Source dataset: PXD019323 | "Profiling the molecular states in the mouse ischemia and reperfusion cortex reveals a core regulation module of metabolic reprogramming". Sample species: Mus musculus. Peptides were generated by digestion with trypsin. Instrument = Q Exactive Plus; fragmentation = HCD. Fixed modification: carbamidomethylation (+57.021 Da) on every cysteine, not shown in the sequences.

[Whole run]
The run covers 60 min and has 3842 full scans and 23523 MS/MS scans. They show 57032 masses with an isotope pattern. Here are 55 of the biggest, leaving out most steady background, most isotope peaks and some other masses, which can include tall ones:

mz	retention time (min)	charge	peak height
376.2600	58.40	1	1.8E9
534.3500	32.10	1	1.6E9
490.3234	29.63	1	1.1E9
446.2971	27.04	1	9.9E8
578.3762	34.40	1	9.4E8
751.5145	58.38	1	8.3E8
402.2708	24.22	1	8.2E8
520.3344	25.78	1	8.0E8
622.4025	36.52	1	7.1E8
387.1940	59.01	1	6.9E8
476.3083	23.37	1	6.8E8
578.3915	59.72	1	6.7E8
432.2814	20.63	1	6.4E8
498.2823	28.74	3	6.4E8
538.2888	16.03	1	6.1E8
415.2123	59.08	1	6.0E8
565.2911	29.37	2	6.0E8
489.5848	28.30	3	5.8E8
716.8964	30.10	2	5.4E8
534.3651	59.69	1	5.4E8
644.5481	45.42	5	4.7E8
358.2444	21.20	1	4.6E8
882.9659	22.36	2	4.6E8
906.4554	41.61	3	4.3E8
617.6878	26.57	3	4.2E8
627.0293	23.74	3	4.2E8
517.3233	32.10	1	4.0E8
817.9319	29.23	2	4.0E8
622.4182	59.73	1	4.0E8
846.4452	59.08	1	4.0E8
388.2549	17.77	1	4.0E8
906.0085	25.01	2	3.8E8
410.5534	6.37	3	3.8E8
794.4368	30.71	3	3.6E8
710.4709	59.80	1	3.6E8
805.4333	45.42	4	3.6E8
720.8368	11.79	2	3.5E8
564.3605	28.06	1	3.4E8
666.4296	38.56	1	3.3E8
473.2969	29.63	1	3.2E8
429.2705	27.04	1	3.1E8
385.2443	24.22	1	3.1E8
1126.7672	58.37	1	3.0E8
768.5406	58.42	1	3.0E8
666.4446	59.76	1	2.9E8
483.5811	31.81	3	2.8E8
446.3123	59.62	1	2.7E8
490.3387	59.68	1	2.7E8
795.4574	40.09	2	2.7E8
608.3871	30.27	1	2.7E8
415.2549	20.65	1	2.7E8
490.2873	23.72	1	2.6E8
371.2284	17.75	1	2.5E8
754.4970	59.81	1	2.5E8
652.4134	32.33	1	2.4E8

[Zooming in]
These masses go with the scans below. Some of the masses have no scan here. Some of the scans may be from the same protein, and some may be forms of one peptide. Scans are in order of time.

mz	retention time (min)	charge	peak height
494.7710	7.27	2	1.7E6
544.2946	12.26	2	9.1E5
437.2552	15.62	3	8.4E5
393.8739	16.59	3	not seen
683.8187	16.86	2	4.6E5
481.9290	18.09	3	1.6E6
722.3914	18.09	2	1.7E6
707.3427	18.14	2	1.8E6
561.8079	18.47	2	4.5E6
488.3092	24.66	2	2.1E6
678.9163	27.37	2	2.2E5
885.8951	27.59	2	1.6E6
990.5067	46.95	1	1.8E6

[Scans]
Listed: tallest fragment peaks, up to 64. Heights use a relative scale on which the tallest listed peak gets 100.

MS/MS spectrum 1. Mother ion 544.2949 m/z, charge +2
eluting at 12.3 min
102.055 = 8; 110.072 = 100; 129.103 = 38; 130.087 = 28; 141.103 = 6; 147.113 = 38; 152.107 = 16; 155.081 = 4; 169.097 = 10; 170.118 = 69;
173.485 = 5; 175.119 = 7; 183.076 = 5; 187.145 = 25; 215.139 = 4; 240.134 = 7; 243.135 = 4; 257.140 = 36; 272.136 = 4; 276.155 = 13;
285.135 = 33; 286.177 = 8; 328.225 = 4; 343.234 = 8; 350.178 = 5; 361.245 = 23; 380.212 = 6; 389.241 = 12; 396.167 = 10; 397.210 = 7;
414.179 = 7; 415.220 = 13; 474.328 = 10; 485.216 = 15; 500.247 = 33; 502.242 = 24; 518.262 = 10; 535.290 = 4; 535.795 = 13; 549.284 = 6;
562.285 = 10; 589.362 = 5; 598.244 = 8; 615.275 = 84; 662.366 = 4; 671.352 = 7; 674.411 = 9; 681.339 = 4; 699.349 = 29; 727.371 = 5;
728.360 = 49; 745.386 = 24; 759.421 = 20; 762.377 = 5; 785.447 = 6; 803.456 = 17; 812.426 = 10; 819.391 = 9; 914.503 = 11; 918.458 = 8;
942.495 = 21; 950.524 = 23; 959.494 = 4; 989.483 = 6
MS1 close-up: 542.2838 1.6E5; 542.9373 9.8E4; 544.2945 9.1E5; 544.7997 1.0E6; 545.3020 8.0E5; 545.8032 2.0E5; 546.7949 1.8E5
Ion assignments:
102.06: imm E
110.07: imm H
129.10: y1-H2O
130.09: y1-NH3
147.11: y1
257.14: a2
276.16: y2
285.14: b2
350.18: b5 2+
389.24: y3
396.17: b3-H2O
397.21: internal EAK[+86.0368]-H2O
414.18: b3
415.22: internal EAK[+86.0368]
485.22: b4
535.29: precursor-H2O 2+
562.29: internal FEAK[+86.0368]
671.35: a5
674.41: y5
681.34: b5-H2O
699.35: b5
785.45: y6-H2O
803.46: y6
812.43: b6
950.52: y7
Likeliest peptide: HFEAK[+86.0368]IEK
Reliability: good
Alternatives: none close

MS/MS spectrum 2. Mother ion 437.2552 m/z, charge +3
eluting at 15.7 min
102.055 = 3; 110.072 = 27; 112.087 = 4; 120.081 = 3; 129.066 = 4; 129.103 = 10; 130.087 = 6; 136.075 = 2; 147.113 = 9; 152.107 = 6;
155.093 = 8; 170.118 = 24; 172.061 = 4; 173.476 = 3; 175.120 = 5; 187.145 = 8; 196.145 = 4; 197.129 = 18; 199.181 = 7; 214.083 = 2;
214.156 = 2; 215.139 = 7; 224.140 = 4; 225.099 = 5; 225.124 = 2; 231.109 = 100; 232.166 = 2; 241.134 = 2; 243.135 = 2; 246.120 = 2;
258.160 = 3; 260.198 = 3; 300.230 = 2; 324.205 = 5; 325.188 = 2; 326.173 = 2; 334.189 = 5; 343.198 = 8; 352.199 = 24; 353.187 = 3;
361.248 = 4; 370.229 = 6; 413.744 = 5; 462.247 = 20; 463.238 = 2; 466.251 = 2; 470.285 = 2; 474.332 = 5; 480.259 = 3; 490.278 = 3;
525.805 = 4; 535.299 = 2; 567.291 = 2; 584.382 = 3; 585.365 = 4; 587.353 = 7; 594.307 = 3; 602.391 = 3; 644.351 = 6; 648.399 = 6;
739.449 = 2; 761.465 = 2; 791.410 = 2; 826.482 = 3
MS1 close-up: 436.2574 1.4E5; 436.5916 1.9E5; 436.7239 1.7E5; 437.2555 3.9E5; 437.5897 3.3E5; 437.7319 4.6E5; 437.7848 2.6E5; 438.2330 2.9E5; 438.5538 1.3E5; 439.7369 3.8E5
Ion assignments:
102.06: imm E
110.07: imm H
129.10: y1-H2O
130.09: y1-NH3
147.11: y1
214.16: a2
224.14: b2-H2O
225.12: b2-NH3
260.20: y2
343.20: a3
353.19: b3-H2O
370.23: y5 2+
413.74: y6 2+
470.29: y7 2+
474.33: y3
480.26: internal HQK[+86.0368]
525.81: y8-H2O 2+
567.29: internal SHQK[+86.0368]
584.38: y4-H2O
585.37: y4-NH3
602.39: y4
739.45: y5
826.48: y6
Likeliest peptide: QLEISHQK[+86.0368]LK
Reliability: good
Alternatives: none close

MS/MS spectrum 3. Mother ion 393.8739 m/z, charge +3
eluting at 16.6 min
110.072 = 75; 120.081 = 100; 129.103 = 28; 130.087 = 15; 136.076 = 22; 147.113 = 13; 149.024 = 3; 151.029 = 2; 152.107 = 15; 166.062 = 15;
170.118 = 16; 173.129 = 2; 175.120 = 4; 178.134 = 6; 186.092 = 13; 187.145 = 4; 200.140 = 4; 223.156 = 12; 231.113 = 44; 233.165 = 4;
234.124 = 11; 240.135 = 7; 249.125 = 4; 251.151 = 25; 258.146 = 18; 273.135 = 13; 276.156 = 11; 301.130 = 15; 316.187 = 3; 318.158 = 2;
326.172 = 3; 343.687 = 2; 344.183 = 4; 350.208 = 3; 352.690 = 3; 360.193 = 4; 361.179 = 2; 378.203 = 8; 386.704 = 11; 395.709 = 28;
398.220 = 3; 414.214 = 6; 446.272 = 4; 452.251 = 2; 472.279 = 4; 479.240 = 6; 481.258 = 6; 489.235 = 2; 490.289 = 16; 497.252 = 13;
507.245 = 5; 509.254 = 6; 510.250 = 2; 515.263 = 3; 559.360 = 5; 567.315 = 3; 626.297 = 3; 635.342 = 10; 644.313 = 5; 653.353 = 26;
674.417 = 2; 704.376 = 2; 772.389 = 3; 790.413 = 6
Ion assignments:
110.07: imm H
120.08: imm F
129.10: y1-H2O
130.09: y1-NH3
136.08: imm Y
147.11: y1
223.16: internal LH-CO
249.13: a2
251.15: internal LH
258.15: y2-H2O
273.14: internal HY-CO
276.16: y2
301.13: internal HY
316.19: internal K[+86.0368]E-CO
326.17: internal K[+86.0368]E-H2O
344.18: internal K[+86.0368]E
350.21: internal YK[+86.0368]-CO
378.20: internal YK[+86.0368]
386.70: y5-H2O 2+
395.71: y5 2+
398.22: internal FLH
414.21: internal LHY
452.25: y6 2+
472.28: y3-H2O
489.24: internal YK[+86.0368]E-H2O
490.29: y3
507.25: internal YK[+86.0368]E
509.25: b4-H2O
515.26: internal HYK[+86.0368]
635.34: y4-H2O
653.35: y4
790.41: y5
Likeliest peptide: EFLHYK[+86.0368]EK
Reliability: good
Alternatives: none close

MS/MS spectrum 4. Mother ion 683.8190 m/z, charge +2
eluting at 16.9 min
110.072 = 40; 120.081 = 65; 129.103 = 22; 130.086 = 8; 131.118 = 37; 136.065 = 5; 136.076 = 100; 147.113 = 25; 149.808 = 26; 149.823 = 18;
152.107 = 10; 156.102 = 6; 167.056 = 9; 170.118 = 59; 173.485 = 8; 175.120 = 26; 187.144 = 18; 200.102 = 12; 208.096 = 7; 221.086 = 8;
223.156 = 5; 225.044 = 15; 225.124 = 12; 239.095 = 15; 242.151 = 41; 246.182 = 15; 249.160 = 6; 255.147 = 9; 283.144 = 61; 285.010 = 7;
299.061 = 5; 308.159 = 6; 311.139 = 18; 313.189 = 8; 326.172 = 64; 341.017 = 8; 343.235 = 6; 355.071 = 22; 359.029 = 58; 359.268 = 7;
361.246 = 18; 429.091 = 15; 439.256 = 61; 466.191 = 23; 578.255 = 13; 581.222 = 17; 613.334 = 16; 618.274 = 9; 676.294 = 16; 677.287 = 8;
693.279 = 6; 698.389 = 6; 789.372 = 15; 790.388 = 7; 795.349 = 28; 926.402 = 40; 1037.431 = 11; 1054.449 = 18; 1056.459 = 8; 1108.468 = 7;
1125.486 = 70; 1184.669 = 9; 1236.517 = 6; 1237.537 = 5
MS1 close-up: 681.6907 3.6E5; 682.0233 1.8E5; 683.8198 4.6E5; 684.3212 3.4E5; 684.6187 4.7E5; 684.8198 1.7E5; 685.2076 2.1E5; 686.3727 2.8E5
Ion assignments:
175.12: y1
225.12: b2-NH3
242.15: b2
313.19: b3
466.19: y3
581.22: y4
618.27: y9-H2O 2+
795.35: y5
926.40: y6
1037.43: y7-NH3
1054.45: y7
1108.47: y8-NH3
1125.49: y8
1236.52: y9-NH3
Likeliest peptide: LQAQMK[+86.0368]DCMR
Reliability: good
Alternatives: none close

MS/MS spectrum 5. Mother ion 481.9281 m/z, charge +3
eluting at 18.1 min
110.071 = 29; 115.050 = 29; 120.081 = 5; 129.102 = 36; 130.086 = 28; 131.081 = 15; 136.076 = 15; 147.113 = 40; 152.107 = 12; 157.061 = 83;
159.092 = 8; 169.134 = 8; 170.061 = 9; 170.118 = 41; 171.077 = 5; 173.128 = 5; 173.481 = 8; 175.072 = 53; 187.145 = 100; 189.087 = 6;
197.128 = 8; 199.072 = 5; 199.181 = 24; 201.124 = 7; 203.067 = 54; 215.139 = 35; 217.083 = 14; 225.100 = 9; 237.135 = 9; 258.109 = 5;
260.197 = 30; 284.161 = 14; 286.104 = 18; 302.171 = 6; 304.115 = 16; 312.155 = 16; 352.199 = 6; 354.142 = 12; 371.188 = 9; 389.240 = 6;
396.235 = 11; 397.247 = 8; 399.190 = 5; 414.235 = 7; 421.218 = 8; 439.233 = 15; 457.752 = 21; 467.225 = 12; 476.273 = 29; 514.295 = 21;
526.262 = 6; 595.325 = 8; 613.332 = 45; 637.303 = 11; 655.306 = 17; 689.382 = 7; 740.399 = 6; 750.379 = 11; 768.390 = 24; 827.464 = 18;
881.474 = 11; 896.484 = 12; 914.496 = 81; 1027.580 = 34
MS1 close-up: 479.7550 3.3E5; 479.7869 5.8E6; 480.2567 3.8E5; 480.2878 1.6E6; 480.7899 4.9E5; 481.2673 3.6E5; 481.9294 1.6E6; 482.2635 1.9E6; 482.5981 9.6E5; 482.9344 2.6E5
Ion assignments:
110.07: imm H
129.10: y1-H2O
130.09: y1-NH3
147.11: y1
173.13: internal IS-CO
175.07: a2
187.15: internal TL-CO
189.09: internal DT-CO
197.13: internal TL-H2O
199.07: internal DT-H2O
201.12: internal IS
203.07: b2
215.14: internal TL
217.08: internal DT
225.10: internal HS
260.20: y2
284.16: internal SK[+86.0368]-H2O
286.10: b3-H2O
302.17: internal SK[+86.0368]
304.12: b3
352.20: internal K[+86.0368]H
354.14: internal HSE
389.24: y3
399.19: b4-H2O
414.24: y6 2+
421.22: internal SK[+86.0368]H-H2O
439.23: internal SK[+86.0368]H
457.75: y7 2+
467.23: internal HSEL
476.27: y4
514.30: y8 2+
526.26: internal SK[+86.0368]HS
595.33: y5-H2O
613.33: y5
827.46: y6
896.48: y7-H2O
914.50: y7
1027.58: y8
Likeliest peptide: SDTLISK[+86.0368]HSELK
Reliability: good
Alternatives: none close

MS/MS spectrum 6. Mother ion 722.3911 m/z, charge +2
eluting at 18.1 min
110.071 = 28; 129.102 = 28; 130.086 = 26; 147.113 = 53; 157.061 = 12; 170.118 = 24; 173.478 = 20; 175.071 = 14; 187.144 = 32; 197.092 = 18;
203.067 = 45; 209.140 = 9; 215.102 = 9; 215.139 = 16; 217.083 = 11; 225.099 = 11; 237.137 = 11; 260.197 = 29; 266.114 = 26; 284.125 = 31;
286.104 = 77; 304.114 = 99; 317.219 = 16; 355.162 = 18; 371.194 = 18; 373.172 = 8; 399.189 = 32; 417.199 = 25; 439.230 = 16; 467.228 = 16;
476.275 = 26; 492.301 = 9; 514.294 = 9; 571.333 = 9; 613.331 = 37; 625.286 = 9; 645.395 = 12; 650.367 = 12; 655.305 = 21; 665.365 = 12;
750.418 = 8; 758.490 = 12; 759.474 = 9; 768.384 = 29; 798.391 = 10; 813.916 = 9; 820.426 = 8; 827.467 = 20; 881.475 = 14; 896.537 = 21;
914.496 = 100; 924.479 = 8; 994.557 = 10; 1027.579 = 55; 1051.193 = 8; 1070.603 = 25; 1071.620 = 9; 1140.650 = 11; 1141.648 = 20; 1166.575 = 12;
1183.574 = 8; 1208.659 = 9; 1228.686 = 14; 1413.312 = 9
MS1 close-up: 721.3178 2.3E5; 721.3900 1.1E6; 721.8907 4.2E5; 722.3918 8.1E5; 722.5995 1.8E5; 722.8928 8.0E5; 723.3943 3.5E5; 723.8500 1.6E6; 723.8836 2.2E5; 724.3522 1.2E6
Same neutral mass as scan 5, at another charge and at about the same time. The peaks in common include that scan's y1, y2, y4, y5, y6, y7, y8 and y8 2+.
Ion assignments:
110.07: imm H
129.10: y1-H2O
130.09: y1-NH3
147.11: y1
175.07: a2
187.14: internal TL-CO
203.07: b2
215.14: internal TL
217.08: internal DT
225.10: internal HS
260.20: y2
286.10: b3-H2O
304.11: b3
399.19: b4-H2O
417.20: b4
439.23: internal SK[+86.0368]H
467.23: internal HSEL
476.28: y4
514.29: y8 2+
613.33: y5
827.47: y6
914.50: y7
1027.58: y8
1166.58: b10-H2O
Likeliest peptide: SDTLISK[+86.0368]HSELK
Reliability: good
Alternatives: none close

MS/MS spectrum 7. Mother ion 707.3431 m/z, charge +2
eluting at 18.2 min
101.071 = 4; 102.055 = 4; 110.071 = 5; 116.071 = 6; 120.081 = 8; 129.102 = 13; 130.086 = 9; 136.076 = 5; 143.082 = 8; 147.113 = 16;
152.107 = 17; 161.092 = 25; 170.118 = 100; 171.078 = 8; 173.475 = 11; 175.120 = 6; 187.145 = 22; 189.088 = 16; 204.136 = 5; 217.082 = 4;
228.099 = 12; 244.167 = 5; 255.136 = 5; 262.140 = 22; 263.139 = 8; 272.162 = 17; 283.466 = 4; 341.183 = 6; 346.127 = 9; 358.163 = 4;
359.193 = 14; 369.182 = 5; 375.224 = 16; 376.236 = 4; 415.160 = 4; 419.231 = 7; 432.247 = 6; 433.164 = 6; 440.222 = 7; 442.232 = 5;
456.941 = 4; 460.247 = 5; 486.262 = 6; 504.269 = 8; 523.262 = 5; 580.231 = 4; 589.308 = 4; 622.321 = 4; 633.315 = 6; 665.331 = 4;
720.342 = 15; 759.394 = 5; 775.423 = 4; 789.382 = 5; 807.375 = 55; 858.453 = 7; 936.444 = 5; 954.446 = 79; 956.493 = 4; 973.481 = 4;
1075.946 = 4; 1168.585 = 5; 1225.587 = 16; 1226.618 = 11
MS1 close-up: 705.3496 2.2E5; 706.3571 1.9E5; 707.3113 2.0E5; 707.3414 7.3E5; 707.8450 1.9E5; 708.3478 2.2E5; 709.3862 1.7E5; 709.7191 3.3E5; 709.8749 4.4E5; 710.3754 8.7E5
Ion assignments:
102.06: imm E
120.08: imm F
129.10: y1-H2O
130.09: y1-NH3
147.11: y1
161.09: a2
171.08: b2-H2O
189.09: b2
217.08: internal SE
228.10: b3-H2O
244.17: internal GK[+86.0368]-CO
262.14: y2
272.16: internal GK[+86.0368]
341.18: internal SGK[+86.0368]-H2O
346.13: internal SEE
358.16: internal ELD
359.19: internal SGK[+86.0368]
375.22: y3
419.23: internal GK[+86.0368]F
432.25: a4
442.23: b4-H2O
460.25: b4
486.26: y4-H2O
504.27: y4
589.31: b5-H2O
633.32: y5
720.34: y6
807.38: y7
936.44: y8-H2O
954.45: y8
1168.59: y9
1225.59: y10
Likeliest peptide: TSGK[+86.0368]FSSEELDK
Reliability: good
Alternatives: none close

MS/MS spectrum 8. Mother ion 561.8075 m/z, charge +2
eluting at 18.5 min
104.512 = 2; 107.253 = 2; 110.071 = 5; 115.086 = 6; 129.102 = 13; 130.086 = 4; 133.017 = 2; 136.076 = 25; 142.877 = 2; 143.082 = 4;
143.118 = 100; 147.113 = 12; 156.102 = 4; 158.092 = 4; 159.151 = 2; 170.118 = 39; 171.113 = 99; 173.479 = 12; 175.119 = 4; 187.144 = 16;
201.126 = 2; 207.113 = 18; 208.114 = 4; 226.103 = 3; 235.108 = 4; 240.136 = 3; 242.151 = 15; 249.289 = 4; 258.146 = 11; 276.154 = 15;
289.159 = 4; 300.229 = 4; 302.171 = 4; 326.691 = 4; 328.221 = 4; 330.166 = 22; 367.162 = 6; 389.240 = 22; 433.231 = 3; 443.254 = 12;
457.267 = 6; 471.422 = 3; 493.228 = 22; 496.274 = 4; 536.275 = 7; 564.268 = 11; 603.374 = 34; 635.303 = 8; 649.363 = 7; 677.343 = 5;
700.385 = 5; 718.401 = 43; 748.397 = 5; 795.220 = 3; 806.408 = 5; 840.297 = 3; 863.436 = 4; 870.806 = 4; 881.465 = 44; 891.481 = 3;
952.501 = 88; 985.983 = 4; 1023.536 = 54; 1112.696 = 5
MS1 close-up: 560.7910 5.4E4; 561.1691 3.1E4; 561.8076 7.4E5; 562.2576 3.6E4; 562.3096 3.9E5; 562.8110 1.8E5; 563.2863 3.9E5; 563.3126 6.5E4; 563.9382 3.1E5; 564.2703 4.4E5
Ion assignments:
115.09: internal AA-CO
129.10: y1-H2O
130.09: y1-NH3
136.08: imm Y
143.08: internal AA
143.12: a2
147.11: y1
171.11: b2
207.11: internal AY-CO
235.11: internal AY
242.15: b3
258.15: y2-H2O
276.15: y2
300.23: internal K[+86.0368]L-CO
302.17: internal DK[+86.0368]-CO
328.22: internal K[+86.0368]L
330.17: internal DK[+86.0368]
389.24: y3
443.25: internal DK[+86.0368]L
457.27: internal K[+86.0368]LE
493.23: internal YDK[+86.0368]
564.27: internal AYDK[+86.0368]
603.37: y4
700.39: y5-H2O
718.40: y5
881.47: y6
952.50: y7
1023.54: y8
Likeliest peptide: VAAYDK[+86.0368]LEK
Reliability: good
Alternatives: none close

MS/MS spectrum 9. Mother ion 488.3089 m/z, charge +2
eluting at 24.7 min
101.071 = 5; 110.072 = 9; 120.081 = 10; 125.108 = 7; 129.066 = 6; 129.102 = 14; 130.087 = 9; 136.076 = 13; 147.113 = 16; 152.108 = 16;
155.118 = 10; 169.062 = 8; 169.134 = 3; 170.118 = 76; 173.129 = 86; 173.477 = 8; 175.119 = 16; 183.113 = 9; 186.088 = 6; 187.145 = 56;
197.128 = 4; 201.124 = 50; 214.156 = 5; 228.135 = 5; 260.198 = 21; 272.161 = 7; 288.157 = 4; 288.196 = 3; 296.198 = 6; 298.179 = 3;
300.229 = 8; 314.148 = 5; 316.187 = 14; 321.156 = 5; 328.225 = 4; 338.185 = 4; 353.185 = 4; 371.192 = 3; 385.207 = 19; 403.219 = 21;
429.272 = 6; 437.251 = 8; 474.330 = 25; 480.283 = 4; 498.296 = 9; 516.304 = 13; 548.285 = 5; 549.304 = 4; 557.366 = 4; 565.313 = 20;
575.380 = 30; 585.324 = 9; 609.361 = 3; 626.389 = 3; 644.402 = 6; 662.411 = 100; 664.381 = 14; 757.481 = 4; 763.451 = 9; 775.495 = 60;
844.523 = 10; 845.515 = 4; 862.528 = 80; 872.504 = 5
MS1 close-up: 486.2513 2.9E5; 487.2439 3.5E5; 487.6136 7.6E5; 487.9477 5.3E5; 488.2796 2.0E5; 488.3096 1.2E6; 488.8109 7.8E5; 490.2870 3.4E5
Ion assignments:
129.10: y1-H2O
130.09: y1-NH3
147.11: y1
173.13: a2
183.11: b2-H2O
201.12: b2
260.20: y2
288.16: internal SLS
288.20: y4 2+
296.20: b3-H2O
298.18: internal TK[+86.0368]-H2O
300.23: internal K[+86.0368]L-CO
316.19: internal TK[+86.0368]
328.23: internal K[+86.0368]L
385.21: internal STK[+86.0368]-H2O
403.22: internal STK[+86.0368]
429.27: internal TK[+86.0368]L
474.33: y3
516.30: internal LSTK[+86.0368]
557.37: y4-H2O
575.38: y4
644.40: y5-H2O
662.41: y5
757.48: y6-H2O
775.50: y6
844.52: y7-H2O
862.53: y7
Likeliest peptide: LSLSTK[+86.0368]LK
Reliability: good
Alternatives: none close

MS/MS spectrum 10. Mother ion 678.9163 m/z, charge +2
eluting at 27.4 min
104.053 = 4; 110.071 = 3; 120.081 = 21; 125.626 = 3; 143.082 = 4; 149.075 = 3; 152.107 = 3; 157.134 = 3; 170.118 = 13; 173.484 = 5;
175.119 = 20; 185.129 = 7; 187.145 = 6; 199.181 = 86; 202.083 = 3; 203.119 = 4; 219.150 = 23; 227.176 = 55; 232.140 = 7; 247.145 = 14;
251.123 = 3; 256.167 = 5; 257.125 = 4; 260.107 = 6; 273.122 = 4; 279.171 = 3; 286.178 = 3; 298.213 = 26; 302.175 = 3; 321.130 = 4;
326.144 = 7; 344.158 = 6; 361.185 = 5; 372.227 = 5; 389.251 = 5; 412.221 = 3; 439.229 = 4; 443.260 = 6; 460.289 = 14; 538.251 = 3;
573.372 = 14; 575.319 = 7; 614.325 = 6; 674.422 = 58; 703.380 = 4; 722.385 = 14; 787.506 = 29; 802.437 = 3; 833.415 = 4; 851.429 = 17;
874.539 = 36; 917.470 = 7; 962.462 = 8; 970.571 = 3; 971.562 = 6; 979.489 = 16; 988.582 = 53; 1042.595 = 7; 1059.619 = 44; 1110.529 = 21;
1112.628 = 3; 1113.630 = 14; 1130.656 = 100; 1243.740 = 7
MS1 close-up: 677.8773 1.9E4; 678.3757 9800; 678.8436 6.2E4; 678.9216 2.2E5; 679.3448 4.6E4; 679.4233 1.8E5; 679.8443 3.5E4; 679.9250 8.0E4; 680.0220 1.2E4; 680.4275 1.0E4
Ion assignments:
143.08: internal AA
157.13: internal IA-CO
175.12: y1
185.13: internal IA
199.18: a2
202.08: internal NS
227.18: b2
256.17: internal IAA
257.13: internal AAN
273.12: internal ANS
286.18: internal AK[+86.0368]
298.21: b3
302.18: internal SIT
344.16: internal AANS
372.23: y2-NH3
389.25: y2
443.26: y3-NH3
460.29: y3
573.37: y4
674.42: y5
787.51: y6
874.54: y7
970.57: y8-H2O
971.56: y8-NH3
988.58: y8
1042.60: y9-NH3
1059.62: y9
1113.63: y10-NH3
1130.66: y10
1243.74: y11
Likeliest peptide: IIAANSITLAK[+86.0368]R
Reliability: good
Alternatives: none close

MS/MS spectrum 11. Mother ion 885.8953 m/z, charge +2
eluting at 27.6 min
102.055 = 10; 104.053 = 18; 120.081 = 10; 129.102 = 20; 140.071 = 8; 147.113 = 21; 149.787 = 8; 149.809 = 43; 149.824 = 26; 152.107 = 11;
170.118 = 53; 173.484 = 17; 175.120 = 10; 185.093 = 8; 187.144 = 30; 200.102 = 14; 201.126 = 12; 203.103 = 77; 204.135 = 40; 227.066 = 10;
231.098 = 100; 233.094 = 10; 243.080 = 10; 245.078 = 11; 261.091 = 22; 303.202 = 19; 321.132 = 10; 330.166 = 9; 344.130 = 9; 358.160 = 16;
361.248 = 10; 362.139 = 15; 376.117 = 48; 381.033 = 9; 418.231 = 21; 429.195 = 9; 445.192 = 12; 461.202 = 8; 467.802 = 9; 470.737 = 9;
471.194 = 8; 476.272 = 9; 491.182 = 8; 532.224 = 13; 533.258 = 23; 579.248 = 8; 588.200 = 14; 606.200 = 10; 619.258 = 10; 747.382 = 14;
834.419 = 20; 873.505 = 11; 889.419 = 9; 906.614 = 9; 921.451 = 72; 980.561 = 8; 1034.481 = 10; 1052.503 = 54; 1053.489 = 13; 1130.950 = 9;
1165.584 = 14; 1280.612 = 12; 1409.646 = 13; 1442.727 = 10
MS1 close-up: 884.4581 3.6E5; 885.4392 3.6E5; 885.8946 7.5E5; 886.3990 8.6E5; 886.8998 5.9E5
Ion assignments:
102.06: imm E
104.05: imm M
129.10: y1-H2O
147.11: y1
203.10: a2
204.14: y2
227.07: internal ED-H2O
231.10: b2
233.09: internal EM-CO
243.08: internal EM-H2O
245.08: internal ED
261.09: internal EM
303.20: y3
330.17: internal K[+86.0368]D
344.13: b3-H2O
358.16: internal EDL
362.14: b3
376.12: internal MED
418.23: y4
445.19: internal K[+86.0368]DD
491.18: b4
532.22: internal SK[+86.0368]DD
533.26: y5
588.20: b5-H2O
606.20: b5
747.38: y6
834.42: y7
921.45: y8
1034.48: y9-H2O
1052.50: y9
1165.58: y10
1280.61: y11
1409.65: y12
Likeliest peptide: TEMEDLMSSK[+86.0368]DDVGK
Reliability: good
Alternatives: none close

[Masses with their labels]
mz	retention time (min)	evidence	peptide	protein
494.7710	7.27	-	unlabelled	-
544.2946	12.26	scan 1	HFEAK[+86.0368]IEK	Lrpap1
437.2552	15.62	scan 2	QLEISHQK[+86.0368]LK	Lrpap1
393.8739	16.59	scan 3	EFLHYK[+86.0368]EK	Lrpap1
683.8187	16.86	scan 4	LQAQMK[+86.0368]DCMR	Myh9
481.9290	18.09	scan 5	SDTLISK[+86.0368]HSELK	Lrpap1
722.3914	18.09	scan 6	SDTLISK[+86.0368]HSELK	Lrpap1
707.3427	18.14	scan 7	TSGK[+86.0368]FSSEELDK	Lrpap1
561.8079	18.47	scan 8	VAAYDK[+86.0368]LEK	Myh9
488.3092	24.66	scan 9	LSLSTK[+86.0368]LK	Myh9
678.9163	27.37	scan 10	IIAANSITLAK[+86.0368]R	Impa1
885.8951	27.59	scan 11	TEMEDLMSSK[+86.0368]DDVGK	Myh9
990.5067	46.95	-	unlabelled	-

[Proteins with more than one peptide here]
- Scans 1, 2, 3, 5, 6 and 7: 5 peptides of Alpha-2-macroglobulin receptor-associated protein (Lrpap1, P55302). These scans cover residues 163-174, 178-185, 217-228, 286-293 and 300-309 of its 360 residues.
- Scans 4, 8, 9 and 11: 4 peptides of Myosin-9 (Myh9, Q8VDD5). These scans cover residues 1325-1332, 1405-1413, 1504-1518 and 1643-1652 of its 1960 residues.